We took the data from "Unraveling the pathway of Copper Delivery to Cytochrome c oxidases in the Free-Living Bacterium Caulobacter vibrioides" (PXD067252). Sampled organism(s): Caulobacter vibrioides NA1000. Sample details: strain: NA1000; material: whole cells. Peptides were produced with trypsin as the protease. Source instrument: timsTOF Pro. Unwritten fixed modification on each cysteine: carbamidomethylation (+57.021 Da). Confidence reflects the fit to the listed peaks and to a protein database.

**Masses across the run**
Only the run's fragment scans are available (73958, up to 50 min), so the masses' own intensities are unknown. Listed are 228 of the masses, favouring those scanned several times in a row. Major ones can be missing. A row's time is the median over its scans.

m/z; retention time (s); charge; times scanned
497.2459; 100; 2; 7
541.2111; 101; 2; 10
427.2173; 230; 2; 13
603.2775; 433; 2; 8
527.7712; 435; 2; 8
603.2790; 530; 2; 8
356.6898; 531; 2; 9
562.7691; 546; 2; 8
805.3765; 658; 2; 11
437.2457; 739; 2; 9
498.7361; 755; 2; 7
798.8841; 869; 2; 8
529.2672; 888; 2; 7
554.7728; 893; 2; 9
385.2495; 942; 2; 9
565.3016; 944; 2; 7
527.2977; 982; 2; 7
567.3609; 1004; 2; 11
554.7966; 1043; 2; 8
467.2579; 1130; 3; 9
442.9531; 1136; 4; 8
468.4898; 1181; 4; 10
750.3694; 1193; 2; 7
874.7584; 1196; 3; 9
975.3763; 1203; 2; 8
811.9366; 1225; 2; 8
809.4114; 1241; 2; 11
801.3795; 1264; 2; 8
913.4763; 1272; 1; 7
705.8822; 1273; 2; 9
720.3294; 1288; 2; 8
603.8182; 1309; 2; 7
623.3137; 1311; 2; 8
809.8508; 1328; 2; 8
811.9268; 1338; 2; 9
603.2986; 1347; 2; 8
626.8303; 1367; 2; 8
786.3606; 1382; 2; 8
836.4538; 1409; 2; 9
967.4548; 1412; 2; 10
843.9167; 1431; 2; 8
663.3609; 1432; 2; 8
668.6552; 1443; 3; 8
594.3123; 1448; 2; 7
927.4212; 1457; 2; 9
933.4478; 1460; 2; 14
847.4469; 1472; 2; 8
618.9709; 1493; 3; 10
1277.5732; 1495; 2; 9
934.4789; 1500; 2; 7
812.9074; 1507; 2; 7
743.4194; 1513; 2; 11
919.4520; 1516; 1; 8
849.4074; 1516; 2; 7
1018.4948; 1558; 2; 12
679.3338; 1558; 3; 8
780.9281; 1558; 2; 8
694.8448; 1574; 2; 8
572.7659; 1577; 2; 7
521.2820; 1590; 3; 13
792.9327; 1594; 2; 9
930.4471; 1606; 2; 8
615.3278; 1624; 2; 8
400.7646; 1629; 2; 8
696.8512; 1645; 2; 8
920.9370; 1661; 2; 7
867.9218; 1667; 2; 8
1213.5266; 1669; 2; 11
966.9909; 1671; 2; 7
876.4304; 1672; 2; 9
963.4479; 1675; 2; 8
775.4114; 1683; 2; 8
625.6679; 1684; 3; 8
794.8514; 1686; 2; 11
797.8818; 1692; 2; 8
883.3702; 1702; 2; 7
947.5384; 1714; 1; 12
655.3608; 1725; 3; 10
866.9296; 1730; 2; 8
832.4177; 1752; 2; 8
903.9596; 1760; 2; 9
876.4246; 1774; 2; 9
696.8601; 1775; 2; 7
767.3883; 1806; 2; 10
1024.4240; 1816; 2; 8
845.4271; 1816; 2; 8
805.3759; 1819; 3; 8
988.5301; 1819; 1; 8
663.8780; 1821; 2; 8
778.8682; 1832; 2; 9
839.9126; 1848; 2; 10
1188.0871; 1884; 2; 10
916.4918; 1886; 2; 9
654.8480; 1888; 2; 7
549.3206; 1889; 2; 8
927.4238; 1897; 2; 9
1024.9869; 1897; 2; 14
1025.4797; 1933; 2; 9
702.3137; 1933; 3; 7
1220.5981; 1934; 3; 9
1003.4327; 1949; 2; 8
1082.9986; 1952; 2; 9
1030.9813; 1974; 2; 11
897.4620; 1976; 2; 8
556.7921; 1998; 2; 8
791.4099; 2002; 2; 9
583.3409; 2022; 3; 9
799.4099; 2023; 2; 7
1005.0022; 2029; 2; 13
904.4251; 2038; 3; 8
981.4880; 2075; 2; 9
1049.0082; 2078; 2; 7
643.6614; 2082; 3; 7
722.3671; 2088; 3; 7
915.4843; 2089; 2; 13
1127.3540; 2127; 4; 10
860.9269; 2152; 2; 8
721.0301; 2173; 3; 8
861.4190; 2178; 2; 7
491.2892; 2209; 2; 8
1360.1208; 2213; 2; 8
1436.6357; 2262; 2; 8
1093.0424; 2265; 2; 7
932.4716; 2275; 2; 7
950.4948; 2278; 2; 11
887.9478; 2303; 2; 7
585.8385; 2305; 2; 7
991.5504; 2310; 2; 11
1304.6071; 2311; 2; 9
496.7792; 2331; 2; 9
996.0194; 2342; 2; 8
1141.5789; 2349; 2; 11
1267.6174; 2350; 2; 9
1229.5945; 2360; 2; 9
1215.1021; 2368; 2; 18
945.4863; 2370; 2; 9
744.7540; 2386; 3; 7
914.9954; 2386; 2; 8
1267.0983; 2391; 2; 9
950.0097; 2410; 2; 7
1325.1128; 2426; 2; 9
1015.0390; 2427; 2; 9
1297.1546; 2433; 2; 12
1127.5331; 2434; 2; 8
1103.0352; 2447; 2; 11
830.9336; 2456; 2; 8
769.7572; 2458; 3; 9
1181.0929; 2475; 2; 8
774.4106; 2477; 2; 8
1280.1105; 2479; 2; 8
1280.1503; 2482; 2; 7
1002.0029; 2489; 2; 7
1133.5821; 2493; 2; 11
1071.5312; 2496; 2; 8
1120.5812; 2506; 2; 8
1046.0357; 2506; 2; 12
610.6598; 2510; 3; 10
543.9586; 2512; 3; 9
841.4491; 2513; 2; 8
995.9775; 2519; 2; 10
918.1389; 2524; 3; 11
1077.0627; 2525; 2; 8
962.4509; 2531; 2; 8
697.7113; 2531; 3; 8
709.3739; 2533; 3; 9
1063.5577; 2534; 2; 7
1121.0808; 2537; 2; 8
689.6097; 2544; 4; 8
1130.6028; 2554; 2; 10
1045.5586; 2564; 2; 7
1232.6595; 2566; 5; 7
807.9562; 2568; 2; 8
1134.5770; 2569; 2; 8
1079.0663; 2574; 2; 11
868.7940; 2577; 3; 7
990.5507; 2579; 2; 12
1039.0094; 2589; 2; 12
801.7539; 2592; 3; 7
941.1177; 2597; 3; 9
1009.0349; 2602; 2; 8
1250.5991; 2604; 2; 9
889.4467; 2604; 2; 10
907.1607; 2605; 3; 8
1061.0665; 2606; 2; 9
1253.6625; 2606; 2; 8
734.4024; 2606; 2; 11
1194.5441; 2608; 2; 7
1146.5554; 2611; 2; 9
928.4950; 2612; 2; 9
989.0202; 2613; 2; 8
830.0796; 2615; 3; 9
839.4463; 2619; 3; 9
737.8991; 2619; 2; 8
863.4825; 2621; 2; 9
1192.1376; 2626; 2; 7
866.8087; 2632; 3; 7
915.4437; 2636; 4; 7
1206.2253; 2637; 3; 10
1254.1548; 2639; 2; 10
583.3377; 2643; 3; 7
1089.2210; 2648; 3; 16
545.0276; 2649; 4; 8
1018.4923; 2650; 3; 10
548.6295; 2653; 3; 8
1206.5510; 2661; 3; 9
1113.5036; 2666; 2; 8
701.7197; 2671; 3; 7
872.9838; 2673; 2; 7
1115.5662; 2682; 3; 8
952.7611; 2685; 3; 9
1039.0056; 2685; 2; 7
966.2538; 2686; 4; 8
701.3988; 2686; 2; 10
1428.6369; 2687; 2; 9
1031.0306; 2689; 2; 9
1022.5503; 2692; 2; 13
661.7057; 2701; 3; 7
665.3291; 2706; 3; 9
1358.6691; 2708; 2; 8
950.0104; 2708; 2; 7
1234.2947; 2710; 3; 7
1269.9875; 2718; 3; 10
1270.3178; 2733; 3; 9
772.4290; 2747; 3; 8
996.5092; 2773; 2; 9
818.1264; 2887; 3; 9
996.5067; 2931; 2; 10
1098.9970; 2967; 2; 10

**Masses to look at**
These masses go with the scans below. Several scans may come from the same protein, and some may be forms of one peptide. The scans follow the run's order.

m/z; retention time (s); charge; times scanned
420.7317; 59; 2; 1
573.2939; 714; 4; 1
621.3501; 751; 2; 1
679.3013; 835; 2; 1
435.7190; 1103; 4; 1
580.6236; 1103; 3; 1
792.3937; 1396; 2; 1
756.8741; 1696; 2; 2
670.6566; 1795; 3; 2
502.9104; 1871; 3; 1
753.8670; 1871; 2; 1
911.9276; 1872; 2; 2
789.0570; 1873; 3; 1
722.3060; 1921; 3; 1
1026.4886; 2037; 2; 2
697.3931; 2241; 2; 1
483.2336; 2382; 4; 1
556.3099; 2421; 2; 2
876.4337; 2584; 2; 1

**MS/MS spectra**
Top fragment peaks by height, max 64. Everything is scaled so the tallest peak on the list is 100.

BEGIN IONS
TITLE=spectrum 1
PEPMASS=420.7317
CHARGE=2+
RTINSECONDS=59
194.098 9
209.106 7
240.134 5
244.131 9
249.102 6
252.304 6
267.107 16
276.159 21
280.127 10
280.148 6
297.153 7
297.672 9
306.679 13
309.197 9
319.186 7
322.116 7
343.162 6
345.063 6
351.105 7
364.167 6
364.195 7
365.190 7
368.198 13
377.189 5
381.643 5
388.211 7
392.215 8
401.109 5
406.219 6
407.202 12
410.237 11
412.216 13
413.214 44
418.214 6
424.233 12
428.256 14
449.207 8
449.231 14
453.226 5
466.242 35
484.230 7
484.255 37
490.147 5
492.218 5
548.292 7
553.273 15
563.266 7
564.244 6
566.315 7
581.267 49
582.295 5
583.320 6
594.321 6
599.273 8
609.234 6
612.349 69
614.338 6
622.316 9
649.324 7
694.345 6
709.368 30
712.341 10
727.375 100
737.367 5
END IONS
Peptide: LDKAHEK
Confidence: about even, 50%
Lower-ranked matches: IDKAHEK - about even, 50%
From: Pseudouridine synthase (CCNA_00230, A0A0H3C6A3)
Assignments, assuming the first: 276.16 -> y(2), 413.21 -> y(3), 484.26 -> y(4), 612.35 -> y(5), 306.68 -> y(5)(2+), 727.38 -> y(6), 364.20 -> y(6)(2+), 428.26 -> b(4), 694.35 -> b(6), 466.24 -> y(4)-18, 297.67 -> y(5)-18(2+), 709.37 -> y(6)-18, 410.24 -> b(4)-18, 548.29 -> b(5)-17, 412.22 -> parent-17(2+), 209.11 -> internal AH, 244.13 -> internal DK

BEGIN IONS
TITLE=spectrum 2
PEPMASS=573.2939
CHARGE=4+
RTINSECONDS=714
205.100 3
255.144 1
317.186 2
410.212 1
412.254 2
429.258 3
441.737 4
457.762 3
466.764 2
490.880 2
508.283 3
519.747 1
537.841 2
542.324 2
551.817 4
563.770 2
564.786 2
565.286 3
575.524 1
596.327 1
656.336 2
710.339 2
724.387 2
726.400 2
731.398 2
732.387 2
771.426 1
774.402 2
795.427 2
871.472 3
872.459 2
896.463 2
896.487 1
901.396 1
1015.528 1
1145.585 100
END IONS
Peptide: not identified

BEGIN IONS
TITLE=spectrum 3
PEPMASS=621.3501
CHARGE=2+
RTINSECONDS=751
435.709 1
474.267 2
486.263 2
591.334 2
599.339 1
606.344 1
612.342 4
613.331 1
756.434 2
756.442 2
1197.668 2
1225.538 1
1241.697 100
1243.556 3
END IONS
Peptide: LSERPGKPTTR
Confidence: about even, 60%
Lower-ranked matches: nothing close
From: Pseudouridine synthase (CCNA_00230, A0A0H3C6A3), if the peptide is right
Assignments: 474.27 -> y(4), 756.43 -> y(7), 486.26 -> b(4), 612.34 -> parent-18(2+), 1241.70 -> parent

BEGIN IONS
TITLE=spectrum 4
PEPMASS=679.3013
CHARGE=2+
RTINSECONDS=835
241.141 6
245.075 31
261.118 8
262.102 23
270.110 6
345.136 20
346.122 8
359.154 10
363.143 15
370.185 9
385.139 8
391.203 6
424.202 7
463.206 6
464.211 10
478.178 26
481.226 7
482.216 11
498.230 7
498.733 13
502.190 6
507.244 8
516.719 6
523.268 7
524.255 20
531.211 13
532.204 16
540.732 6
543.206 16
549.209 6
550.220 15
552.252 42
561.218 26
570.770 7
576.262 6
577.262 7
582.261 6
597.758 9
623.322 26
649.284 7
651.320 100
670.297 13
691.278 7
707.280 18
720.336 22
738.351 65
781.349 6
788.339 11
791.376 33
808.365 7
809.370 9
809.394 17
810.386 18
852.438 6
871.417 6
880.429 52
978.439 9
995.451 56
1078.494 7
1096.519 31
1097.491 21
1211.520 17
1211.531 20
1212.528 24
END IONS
Peptide: GAHSQAVSAADTDQ
Confidence: almost certain, 99%
Lower-ranked matches: nothing close
From: Cytochrome bo(3) ubiquinol oxidase subunit 3 (qoxC, A0A0H3C8B9)
Assignments: 262.10 -> y(2), 478.18 -> y(4), 549.21 -> y(5), 707.28 -> y(7), 552.25 -> b(6), 651.32 -> b(7), 738.35 -> b(8), 809.39 -> b(9), 880.43 -> b(10), 995.45 -> b(11), 498.23 -> b(11)(2+), 1096.52 -> b(12), 1211.53 -> b(13), 245.08 -> y(2)-17, 345.14 -> y(3)-18, 346.12 -> y(3)-17, 531.21 -> y(5)-18, 788.34 -> y(8)-18, 1212.53 -> y(12)-17, 463.21 -> b(5)-18, 720.34 -> b(8)-18, 791.38 -> b(9)-18, 978.44 -> b(11)-17, 1078.49 -> b(12)-18, 597.76 -> b(13)-17(2+), 524.26 -> a(6), 623.32 -> a(7), 670.30 -> parent-18(2+), 359.15 -> internal AADT

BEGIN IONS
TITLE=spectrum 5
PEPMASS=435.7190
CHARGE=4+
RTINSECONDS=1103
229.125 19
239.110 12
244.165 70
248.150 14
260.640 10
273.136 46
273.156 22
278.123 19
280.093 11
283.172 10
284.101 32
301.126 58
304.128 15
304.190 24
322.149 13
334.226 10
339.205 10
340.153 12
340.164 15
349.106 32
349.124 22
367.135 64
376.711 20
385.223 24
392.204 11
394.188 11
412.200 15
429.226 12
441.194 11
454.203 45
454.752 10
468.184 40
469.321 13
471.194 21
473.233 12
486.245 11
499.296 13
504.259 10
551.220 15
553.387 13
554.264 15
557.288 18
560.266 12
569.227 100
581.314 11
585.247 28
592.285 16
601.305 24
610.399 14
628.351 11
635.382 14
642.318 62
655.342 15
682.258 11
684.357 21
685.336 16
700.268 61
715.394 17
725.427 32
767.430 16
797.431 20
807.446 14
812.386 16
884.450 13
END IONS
Peptide: YHKPTGLMTTHNDPK
Confidence: almost certain, 99%
Lower-ranked matches: nothing close
From: Pseudouridine synthase (CCNA_00230, A0A0H3C6A3)
Assignments: 244.17 -> y(2), 473.23 -> y(4), 812.39 -> y(7), 301.13 -> b(2), 429.23 -> b(3), 684.36 -> b(6), 797.43 -> b(7), 592.29 -> y(5)-18, 412.20 -> b(3)-17, 273.14 -> a(2), 367.14 -> internal HND, 454.20 -> internal TTHN, 468.18 -> internal THND

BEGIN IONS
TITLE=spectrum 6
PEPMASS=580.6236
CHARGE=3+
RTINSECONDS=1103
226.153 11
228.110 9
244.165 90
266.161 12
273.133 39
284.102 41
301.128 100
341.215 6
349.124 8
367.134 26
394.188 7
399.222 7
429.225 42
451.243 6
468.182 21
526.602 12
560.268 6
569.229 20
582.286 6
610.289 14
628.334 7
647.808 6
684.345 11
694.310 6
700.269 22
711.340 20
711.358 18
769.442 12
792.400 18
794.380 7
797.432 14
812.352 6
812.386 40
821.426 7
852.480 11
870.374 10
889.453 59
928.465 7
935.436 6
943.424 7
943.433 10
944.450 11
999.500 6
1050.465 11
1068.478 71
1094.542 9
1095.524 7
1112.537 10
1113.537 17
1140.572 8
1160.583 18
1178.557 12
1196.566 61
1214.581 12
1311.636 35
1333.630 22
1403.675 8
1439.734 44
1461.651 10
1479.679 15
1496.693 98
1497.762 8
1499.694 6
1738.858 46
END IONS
The same neutral mass as scan 5, in a different charge state and at about the same time. Shared peaks include that scan's b(2), b(3), b(6), b(7), y(2) and y(7).
Peptide: YHKPTGLMTTHNDPK
Confidence: almost certain, 99%
Lower-ranked matches: nothing close
From: Pseudouridine synthase (CCNA_00230, A0A0H3C6A3)
Assignments: 244.17 -> y(2), 610.29 -> y(5), 711.34 -> y(6), 812.39 -> y(7), 943.43 -> y(8), 1113.54 -> y(10), 1214.58 -> y(11), 1311.64 -> y(12), 1439.73 -> y(13), 301.13 -> b(2), 429.23 -> b(3), 684.35 -> b(6), 797.43 -> b(7), 399.22 -> b(7)(2+), 928.47 -> b(8), 1496.69 -> b(13), 226.15 -> y(2)-18, 694.31 -> y(6)-17, 794.38 -> y(7)-18, 1095.52 -> y(10)-18, 1196.57 -> y(11)-18, 647.81 -> y(12)-17(2+), 711.36 -> y(13)-18(2+), 1112.54 -> b(10)-18, 1479.68 -> b(13)-17, 273.13 -> a(2), 266.16 -> internal HK, 367.13 -> internal HND, 468.18 -> internal THND

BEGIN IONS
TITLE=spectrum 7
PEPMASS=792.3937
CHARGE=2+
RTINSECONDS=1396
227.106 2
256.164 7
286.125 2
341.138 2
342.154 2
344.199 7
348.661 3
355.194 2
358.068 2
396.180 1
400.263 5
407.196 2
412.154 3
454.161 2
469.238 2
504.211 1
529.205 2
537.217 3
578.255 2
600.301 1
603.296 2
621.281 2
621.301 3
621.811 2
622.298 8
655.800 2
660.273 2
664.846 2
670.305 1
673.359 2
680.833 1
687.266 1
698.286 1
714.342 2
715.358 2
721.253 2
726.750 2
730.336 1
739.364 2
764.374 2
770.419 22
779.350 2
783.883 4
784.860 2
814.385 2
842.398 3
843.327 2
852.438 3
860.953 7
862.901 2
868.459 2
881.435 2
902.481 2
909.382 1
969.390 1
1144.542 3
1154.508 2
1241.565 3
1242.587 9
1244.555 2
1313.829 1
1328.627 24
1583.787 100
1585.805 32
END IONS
Peptide: GVVSPENMPTGDRPK
Confidence: almost certain, 99%
Lower-ranked matches: nothing close
From: Pseudouridine synthase (CCNA_00230, A0A0H3C6A3)
Assignments: 400.26 -> y(3), 673.36 -> y(6), 770.42 -> y(7), 1144.54 -> y(10), 621.30 -> y(11)(2+), 1328.63 -> y(12), 714.34 -> y(13)(2+), 256.16 -> b(3), 814.39 -> b(8), 655.80 -> y(12)-18(2+), 783.88 -> parent-17(2+), 1583.79 -> parent

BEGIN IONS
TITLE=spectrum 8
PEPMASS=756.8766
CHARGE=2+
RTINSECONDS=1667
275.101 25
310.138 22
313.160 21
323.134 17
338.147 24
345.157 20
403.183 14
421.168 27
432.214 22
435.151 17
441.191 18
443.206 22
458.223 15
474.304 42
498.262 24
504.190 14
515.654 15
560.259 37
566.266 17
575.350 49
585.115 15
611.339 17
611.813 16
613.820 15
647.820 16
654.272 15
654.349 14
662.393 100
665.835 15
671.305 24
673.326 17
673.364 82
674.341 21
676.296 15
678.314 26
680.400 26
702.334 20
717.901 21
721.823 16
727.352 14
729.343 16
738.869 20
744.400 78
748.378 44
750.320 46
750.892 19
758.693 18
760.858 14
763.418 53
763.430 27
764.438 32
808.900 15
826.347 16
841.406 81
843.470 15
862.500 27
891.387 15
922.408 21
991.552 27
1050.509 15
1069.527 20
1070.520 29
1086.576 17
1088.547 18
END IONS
Peptide: YEQTEVTSTSLVR
Confidence: almost certain, 99%
Lower-ranked matches: nothing close
From: TonB-dependent receptor (CCNA_01051, A0A0H3C6D0)
Assignments: 474.30 -> y(4), 575.35 -> y(5), 662.39 -> y(6), 763.43 -> y(7), 862.50 -> y(8), 991.55 -> y(9), 421.17 -> b(3), 750.32 -> b(6), 275.10 -> b(2)-18, 748.38 -> parent-17(2+), 458.22 -> internal QTEV

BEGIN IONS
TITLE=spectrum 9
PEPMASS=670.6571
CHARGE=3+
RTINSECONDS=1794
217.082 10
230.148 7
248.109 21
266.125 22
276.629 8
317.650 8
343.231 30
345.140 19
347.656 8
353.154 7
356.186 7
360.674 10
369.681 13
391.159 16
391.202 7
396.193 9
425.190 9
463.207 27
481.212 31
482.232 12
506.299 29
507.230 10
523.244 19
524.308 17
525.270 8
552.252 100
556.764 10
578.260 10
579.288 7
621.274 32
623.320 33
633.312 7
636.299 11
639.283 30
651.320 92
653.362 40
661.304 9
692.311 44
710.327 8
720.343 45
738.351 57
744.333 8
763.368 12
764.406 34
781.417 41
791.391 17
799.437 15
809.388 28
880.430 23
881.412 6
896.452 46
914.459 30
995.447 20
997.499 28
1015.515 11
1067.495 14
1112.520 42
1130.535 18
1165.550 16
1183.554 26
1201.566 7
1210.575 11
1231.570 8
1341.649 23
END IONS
Against scan 4, this peptide measures about 652.36 Da heavier. The peaks in common include scan 4's b(6), b(7), b(8), b(9), b(10) and b(11). Moved by the same mass: scan 4's y(2) to 914.46 (y(7) here), y(4) to 1130.54 (y(9) here), y(5) to 1201.57 (y(10) here).
Peptide: GAHSQAVSAADTDQFYLTK
Confidence: almost certain, 99%
Lower-ranked matches: nothing close
From: Cytochrome bo(3) ubiquinol oxidase subunit 3 (qoxC, A0A0H3C8B9)
Assignments: 524.31 -> y(4), 799.44 -> y(6), 914.46 -> y(7), 1015.52 -> y(8), 1130.54 -> y(9), 1201.57 -> y(10), 266.13 -> b(3), 353.15 -> b(4), 481.21 -> b(5), 552.25 -> b(6), 276.63 -> b(6)(2+), 651.32 -> b(7), 738.35 -> b(8), 369.68 -> b(8)(2+), 809.39 -> b(9), 880.43 -> b(10), 995.45 -> b(11), 230.15 -> y(2)-18, 343.23 -> y(3)-18, 506.30 -> y(4)-18, 653.36 -> y(5)-18, 781.42 -> y(6)-18, 896.45 -> y(7)-18, 997.50 -> y(8)-18, 1112.52 -> y(9)-18, 556.76 -> y(9)-18(2+), 1183.55 -> y(10)-18, 1341.65 -> y(12)-18, 248.11 -> b(3)-18, 463.21 -> b(5)-18, 633.31 -> b(7)-18, 317.65 -> b(7)-17(2+), 720.34 -> b(8)-18, 360.67 -> b(8)-18(2+), 791.39 -> b(9)-18, 396.19 -> b(9)-18(2+), 623.32 -> a(7), 217.08 -> internal DT, 345.14 -> internal TDQ, 391.16 -> internal DQF, 525.27 -> internal FYLT

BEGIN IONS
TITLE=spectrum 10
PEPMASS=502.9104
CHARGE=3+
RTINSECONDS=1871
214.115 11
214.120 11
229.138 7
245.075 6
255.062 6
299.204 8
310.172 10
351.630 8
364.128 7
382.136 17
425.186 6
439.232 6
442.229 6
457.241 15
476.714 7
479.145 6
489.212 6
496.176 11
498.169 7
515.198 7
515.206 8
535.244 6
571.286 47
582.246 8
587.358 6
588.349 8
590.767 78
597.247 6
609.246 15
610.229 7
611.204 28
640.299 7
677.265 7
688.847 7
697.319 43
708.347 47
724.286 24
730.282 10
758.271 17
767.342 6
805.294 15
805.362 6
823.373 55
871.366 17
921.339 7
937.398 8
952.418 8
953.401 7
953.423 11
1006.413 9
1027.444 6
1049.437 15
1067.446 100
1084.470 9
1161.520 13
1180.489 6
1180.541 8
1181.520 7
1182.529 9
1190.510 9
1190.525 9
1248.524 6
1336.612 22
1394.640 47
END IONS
Peptide: LGGVLDEDHNFYK
Confidence: almost certain, 99%
Lower-ranked matches: nothing close
From: Chemotaxis motA protein (motA, A0A0H3C5K4)
Assignments: 310.17 -> y(2), 457.24 -> y(3), 571.29 -> y(4), 708.35 -> y(5), 823.37 -> y(6), 952.42 -> y(7), 476.71 -> y(7)(2+), 1067.45 -> y(8), 1180.54 -> y(9), 590.77 -> y(9)(2+), 640.30 -> y(10)(2+), 1336.61 -> y(11), 697.32 -> y(12)(2+), 439.23 -> y(3)-18, 805.36 -> y(6)-18, 1049.44 -> y(8)-18, 582.25 -> y(9)-17(2+), 214.12 -> internal GGV, 245.08 -> internal DE, 382.14 -> internal EDH, 496.18 -> internal EDHN

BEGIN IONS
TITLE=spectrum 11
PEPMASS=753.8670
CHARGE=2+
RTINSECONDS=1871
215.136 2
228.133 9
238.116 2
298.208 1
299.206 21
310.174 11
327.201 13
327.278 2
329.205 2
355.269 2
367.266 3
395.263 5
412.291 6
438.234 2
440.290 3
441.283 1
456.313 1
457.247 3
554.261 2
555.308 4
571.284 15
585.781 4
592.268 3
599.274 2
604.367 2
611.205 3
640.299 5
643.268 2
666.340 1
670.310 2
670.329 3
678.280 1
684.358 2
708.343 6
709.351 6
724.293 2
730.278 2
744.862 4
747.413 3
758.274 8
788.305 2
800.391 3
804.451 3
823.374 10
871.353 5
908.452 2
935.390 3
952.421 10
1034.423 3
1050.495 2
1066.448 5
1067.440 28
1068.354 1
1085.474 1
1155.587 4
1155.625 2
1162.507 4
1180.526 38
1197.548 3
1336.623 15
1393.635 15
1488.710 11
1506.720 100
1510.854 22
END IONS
The same neutral mass as scan 10, at another charge and at about the same time. Shared peaks include scan 10's y(4), y(5), y(6), y(7), y(8), y(9), y(10)(2+) and y(11).
Peptide: LGGVLDEDHNFYK
Confidence: almost certain, 99%
Lower-ranked matches: nothing close
From: Chemotaxis motA protein (motA, A0A0H3C5K4)
Assignments: 310.17 -> y(2), 457.25 -> y(3), 571.28 -> y(4), 708.34 -> y(5), 823.37 -> y(6), 952.42 -> y(7), 1067.44 -> y(8), 1180.53 -> y(9), 640.30 -> y(10)(2+), 1336.62 -> y(11), 1393.64 -> y(12), 228.13 -> b(3), 327.20 -> b(4), 440.29 -> b(5), 555.31 -> b(6), 684.36 -> b(7), 1050.50 -> b(10), 1197.55 -> b(11), 599.27 -> b(11)(2+), 554.26 -> y(4)-17, 935.39 -> y(7)-17, 1162.51 -> y(9)-18, 666.34 -> b(7)-18, 299.21 -> a(4), 412.29 -> a(5), 744.86 -> parent-18(2+), 1506.72 -> parent

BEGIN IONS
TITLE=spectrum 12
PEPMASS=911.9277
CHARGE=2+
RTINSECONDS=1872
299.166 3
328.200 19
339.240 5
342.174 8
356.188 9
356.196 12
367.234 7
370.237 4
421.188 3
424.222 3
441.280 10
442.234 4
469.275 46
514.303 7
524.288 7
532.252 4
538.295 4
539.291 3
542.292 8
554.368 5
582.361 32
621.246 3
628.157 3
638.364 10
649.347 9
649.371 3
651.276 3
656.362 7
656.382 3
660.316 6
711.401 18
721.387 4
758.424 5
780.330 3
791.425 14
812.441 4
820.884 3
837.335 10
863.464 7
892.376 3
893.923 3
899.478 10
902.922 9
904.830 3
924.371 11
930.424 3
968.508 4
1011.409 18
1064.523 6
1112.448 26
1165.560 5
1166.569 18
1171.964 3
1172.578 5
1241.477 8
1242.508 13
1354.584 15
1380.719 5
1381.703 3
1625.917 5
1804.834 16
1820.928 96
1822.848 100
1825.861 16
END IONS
Peptide: AGGLGIIETSSGETENCK
Confidence: almost certain, 99%
Lower-ranked matches: nothing close
From: 2-nitropropane dioxygenase family protein (CCNA_01641, A0A0H3C7X3)
Assignments: 421.19 -> y(3), 651.28 -> y(5), 780.33 -> y(6), 837.34 -> y(7), 924.37 -> y(8), 1011.41 -> y(9), 1112.45 -> y(10), 1241.48 -> y(11), 621.25 -> y(11)(2+), 1354.58 -> y(12), 299.17 -> b(4), 356.20 -> b(5), 469.28 -> b(6), 582.36 -> b(7), 711.40 -> b(8), 812.44 -> b(9), 899.48 -> b(10), 1172.58 -> b(13), 968.51 -> b(11)-18, 441.28 -> a(6), 554.37 -> a(7), 902.92 -> parent-18(2+), 1822.85 -> parent

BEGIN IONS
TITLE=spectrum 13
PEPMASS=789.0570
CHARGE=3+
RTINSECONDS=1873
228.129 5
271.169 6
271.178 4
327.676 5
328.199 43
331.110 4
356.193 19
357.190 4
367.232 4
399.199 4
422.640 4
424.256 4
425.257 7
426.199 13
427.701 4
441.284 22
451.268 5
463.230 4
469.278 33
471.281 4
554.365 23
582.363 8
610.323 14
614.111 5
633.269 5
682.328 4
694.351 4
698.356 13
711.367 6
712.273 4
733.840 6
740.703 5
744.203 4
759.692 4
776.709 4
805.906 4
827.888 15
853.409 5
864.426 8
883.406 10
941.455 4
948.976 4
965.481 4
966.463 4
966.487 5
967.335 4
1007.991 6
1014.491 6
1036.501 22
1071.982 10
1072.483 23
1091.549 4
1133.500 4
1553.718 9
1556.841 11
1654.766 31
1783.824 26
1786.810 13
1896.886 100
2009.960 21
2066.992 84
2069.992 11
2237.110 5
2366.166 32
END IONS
Relative to scan 12, the neutral mass is about 542.31 Da heavier. The peaks in common include scan 12's b(5), b(6) and b(7). Moved by the same mass: that scan's y(9) to 1553.72 (y(14) here), y(10) to 1654.77 (y(15) here), y(11) to 1783.82 (y(16) here), y(12) to 1896.89 (y(17) here).
Peptide: AGGLGIIETSSGETENCKAEITK
Confidence: highly likely, 90%
Lower-ranked matches: nothing close
From: 2-nitropropane dioxygenase family protein (CCNA_01641, A0A0H3C7X3)
Assignments: 733.84 -> y(13)(2+), 1553.72 -> y(14), 1654.77 -> y(15), 827.89 -> y(15)(2+), 1783.82 -> y(16), 1896.89 -> y(17), 2009.96 -> y(18), 2066.99 -> y(19), 2237.11 -> y(21), 356.19 -> b(5), 469.28 -> b(6), 582.36 -> b(7), 883.41 -> y(16)-18(2+), 451.27 -> b(6)-18, 1786.81 -> b(18)-18, 328.20 -> a(5), 441.28 -> a(6), 554.37 -> a(7)
Likely co-fragmented peptide: GPAAELATTDNPYVR (2+, m/z 787.89): 426.20 -> b(5), 610.32 -> b(7), 711.37 -> b(8), 864.43 -> y(7)

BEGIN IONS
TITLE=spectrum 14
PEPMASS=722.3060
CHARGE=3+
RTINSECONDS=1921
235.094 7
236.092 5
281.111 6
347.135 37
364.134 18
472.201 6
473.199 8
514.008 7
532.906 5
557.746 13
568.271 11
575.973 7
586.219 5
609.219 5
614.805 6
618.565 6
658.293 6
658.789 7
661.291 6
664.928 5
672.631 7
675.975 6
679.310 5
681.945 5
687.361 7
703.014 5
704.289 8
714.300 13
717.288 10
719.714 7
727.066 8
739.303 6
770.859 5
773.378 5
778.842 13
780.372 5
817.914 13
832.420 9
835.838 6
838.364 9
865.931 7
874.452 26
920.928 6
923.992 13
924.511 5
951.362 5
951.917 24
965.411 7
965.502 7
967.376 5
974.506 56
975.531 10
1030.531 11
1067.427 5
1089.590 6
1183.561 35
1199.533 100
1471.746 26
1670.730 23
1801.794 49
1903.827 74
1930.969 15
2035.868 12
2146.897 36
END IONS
Peptide: MMTMNLEDPHQVEDAM[+15.9949]EK
Confidence: highly likely, 90%
Lower-ranked matches: nothing close
From: Chemotaxis motA protein (motA, A0A0H3C5K4)
Assignments: 965.41 -> y(8), 1199.53 -> y(10), 1670.73 -> y(14), 1801.79 -> y(15), 951.92 -> y(16)(2+), 364.13 -> b(3), 609.22 -> b(5), 714.30 -> b(12)(2+), 778.84 -> b(13)(2+), 704.29 -> b(6)-18, 235.09 -> a(2), 472.20 -> internal NLED

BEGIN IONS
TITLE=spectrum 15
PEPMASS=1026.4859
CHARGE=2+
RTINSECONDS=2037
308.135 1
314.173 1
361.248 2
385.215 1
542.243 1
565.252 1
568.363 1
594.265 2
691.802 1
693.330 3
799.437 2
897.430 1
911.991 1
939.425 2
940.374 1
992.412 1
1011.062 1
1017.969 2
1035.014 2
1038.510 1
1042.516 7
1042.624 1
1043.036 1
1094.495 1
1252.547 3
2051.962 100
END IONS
Relative to scan 9, this peptide measures about 42.01 Da heavier. Shared peaks include scan 9's y(6). Shifted by that mass: that scan's b(3) to 308.14, b(6) to 594.27, b(7) to 693.33.
Peptide: [+42.0106]-GAHSQAVSAADTDQFYLTK
Confidence: highly likely, 90%
Lower-ranked matches: nothing close
From: Cytochrome bo(3) ubiquinol oxidase subunit 3 (qoxC, A0A0H3C8B9)
Assignments: 361.25 -> y(3), 799.44 -> y(6), 308.14 -> b(3), 594.27 -> b(6), 693.33 -> b(7), 897.43 -> y(7)-17, 1017.97 -> parent-17(2+), 2051.96 -> parent

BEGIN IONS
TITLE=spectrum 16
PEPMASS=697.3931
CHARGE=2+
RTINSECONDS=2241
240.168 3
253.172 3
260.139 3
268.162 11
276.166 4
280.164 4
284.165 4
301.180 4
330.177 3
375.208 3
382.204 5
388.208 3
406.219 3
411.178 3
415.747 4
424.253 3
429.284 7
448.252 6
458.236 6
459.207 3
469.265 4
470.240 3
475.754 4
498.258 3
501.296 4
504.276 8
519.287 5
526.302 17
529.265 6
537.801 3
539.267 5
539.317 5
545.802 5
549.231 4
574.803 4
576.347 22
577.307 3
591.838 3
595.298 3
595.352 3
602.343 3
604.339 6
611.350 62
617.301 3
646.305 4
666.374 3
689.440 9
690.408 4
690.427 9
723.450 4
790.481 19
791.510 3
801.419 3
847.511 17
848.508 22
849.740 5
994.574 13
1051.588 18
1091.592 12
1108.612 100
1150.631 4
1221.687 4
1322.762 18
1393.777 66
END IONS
Peptide: ATLGGFGTIFKGPK
Confidence: almost certain, 99%
Lower-ranked matches: nothing close
From: Chemotaxis motA protein (motA, A0A0H3C5K4)
Assignments: 429.28 -> y(4), 576.35 -> y(5), 689.44 -> y(6), 790.48 -> y(7), 847.51 -> y(8), 424.25 -> y(8)(2+), 994.57 -> y(9), 1051.59 -> y(10), 526.30 -> y(10)(2+), 1108.61 -> y(11), 1221.69 -> y(12), 611.35 -> y(12)(2+), 1322.76 -> y(13), 1150.63 -> b(12), 284.17 -> y(3)-17, 415.75 -> y(8)-17(2+), 1091.59 -> y(11)-17, 545.80 -> y(11)-18(2+), 602.34 -> y(12)-18(2+), 268.16 -> b(3)-18, 382.20 -> b(5)-18, 1393.78 -> parent

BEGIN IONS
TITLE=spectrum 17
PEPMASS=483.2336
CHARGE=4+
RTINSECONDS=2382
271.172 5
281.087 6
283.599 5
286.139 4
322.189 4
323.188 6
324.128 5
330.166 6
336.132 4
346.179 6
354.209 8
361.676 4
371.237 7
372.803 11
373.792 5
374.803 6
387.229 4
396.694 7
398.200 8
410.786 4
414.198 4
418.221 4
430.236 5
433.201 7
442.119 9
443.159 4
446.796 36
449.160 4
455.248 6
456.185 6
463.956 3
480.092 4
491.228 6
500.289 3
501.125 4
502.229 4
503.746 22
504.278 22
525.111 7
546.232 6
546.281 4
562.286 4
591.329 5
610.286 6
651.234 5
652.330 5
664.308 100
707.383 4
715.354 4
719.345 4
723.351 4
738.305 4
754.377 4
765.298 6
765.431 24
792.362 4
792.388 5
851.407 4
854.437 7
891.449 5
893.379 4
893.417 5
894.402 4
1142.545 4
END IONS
Peptide: IAHDHFAVDFICDTLR
Confidence: highly likely, 90%
Lower-ranked matches: nothing close
From: Chemotaxis motA protein (motA, A0A0H3C5K4)
Assignments: 504.28 -> y(4), 664.31 -> y(5), 322.19 -> b(3), 792.39 -> b(7), 396.69 -> b(7)(2+), 891.45 -> b(8), 503.75 -> b(9)(2+), 271.17 -> y(2)-17, 371.24 -> y(3)-18, 286.14 -> internal AVD, 324.13 -> internal AHD, 330.17 -> internal DTL

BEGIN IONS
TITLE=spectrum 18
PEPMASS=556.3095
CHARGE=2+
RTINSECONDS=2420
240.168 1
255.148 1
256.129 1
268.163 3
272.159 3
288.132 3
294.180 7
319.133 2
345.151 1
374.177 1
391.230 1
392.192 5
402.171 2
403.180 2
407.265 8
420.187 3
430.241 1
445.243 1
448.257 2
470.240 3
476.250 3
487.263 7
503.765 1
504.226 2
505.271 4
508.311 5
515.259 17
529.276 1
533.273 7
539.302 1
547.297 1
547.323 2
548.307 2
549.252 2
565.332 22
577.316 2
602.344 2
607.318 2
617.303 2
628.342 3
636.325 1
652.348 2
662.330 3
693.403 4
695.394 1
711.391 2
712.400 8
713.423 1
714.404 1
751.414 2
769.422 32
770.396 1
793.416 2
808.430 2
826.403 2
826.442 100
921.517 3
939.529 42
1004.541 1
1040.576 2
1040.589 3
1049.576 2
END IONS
Compared with scan 16, this peptide measures about 282.17 Da lighter. Shifted by that mass: that scan's y(5) to 294.18 (y(2) here), y(6) to 407.27 (y(3) here), y(7) to 508.31 (y(4) here), y(8) to 565.33 (y(5) here), y(9) to 712.40 (y(6) here).
Peptide: ATLGGFGTIFK
Confidence: almost certain, 99%
Lower-ranked matches: nothing close
From: Chemotaxis motA protein (motA, A0A0H3C5K4)
Assignments: 294.18 -> y(2), 407.27 -> y(3), 508.31 -> y(4), 565.33 -> y(5), 712.40 -> y(6), 769.42 -> y(7), 826.44 -> y(8), 939.53 -> y(9), 1040.58 -> y(10), 547.32 -> y(5)-18, 548.31 -> y(5)-17, 751.41 -> y(7)-18, 808.43 -> y(8)-18, 921.52 -> y(9)-18, 268.16 -> b(3)-18, 529.28 -> b(6)-18, 272.16 -> internal TLG

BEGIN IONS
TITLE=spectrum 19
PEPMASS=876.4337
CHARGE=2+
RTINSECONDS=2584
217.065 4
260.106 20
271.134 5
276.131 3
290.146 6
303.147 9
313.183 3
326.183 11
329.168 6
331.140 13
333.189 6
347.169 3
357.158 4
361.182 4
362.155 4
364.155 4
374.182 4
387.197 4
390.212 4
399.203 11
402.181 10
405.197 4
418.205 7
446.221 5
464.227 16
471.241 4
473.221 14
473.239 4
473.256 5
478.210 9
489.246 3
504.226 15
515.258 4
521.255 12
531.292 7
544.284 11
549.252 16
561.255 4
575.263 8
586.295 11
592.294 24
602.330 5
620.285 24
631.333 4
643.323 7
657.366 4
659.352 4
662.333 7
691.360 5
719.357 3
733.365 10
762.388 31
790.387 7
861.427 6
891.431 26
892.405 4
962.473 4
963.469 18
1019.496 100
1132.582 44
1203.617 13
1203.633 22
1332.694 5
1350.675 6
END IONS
Peptide: GMAAAFALGAEAVQMGTR
Confidence: almost certain, 99%
Lower-ranked matches: nothing close
From: 2-nitropropane dioxygenase family protein (CCNA_01641, A0A0H3C7X3)
Assignments: 333.19 -> y(3), 464.23 -> y(4), 592.29 -> y(5), 691.36 -> y(6), 762.39 -> y(7), 891.43 -> y(8), 962.47 -> y(9), 1019.50 -> y(10), 1132.58 -> y(11), 1203.62 -> y(12), 1350.68 -> y(13), 260.11 -> b(3), 331.14 -> b(4), 402.18 -> b(5), 549.25 -> b(6), 620.29 -> b(7), 733.37 -> b(8), 790.39 -> b(9), 861.43 -> b(10), 446.22 -> y(4)-18, 575.26 -> y(5)-17, 473.22 -> y(9)-17(2+), 1332.69 -> y(13)-18, 303.15 -> a(4), 374.18 -> a(5), 521.26 -> a(6)

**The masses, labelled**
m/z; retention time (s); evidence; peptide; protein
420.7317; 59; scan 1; LDKAHEK (I or L uncertain); Pseudouridine synthase (A0A0H3C6A3)
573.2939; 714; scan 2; unassigned; -
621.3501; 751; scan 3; LSERPGKPTTR (uncertain); Pseudouridine synthase (A0A0H3C6A3), if the peptide is right
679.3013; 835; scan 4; GAHSQAVSAADTDQ; qoxC
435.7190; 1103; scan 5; YHKPTGLMTTHNDPK; Pseudouridine synthase (A0A0H3C6A3)
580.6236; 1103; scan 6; YHKPTGLMTTHNDPK; Pseudouridine synthase (A0A0H3C6A3)
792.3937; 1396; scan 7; GVVSPENMPTGDRPK; Pseudouridine synthase (A0A0H3C6A3)
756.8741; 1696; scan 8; YEQTEVTSTSLVR; TonB-dependent receptor (A0A0H3C6D0)
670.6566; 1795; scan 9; GAHSQAVSAADTDQFYLTK; qoxC
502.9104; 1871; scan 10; LGGVLDEDHNFYK; motA
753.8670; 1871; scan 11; LGGVLDEDHNFYK; motA
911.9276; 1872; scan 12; AGGLGIIETSSGETENCK; 2-nitropropane dioxygenase family protein (A0A0H3C7X3)
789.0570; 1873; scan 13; AGGLGIIETSSGETENCKAEITK; 2-nitropropane dioxygenase family protein (A0A0H3C7X3)
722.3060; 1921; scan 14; MMTMNLEDPHQVEDAM[+15.9949]EK; motA
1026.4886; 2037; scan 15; [+42.0106]-GAHSQAVSAADTDQFYLTK; qoxC
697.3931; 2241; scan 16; ATLGGFGTIFKGPK; motA
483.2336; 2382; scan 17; IAHDHFAVDFICDTLR; motA
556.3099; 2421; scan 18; ATLGGFGTIFK; motA
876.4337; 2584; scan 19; GMAAAFALGAEAVQMGTR; 2-nitropropane dioxygenase family protein (A0A0H3C7X3)

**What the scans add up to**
- Scans 1, 5, 6 and 7: 3 peptides of Pseudouridine synthase (CCNA_00230, A0A0H3C6A3). These scans cover residues 90-104, 191-197 and 264-278 of its 412 residues. Scan 3 may belong here too.
- Scans 4, 9 and 15: 2 peptides of Cytochrome bo(3) ubiquinol oxidase subunit 3 (qoxC, A0A0H3C8B9). These scans cover residues 2-20 of its 208 residues.
- Scans 10, 11, 14, 16, 17 and 18: 5 peptides of Chemotaxis motA protein (motA, A0A0H3C5K4). These scans cover residues 58-71, 118-151 and 229-241 of its 288 residues.
- Scans 12, 13 and 19: 3 peptides of 2-nitropropane dioxygenase family protein (CCNA_01641, A0A0H3C7X3). These scans cover residues 35-57 and 177-194 of its 311 residues.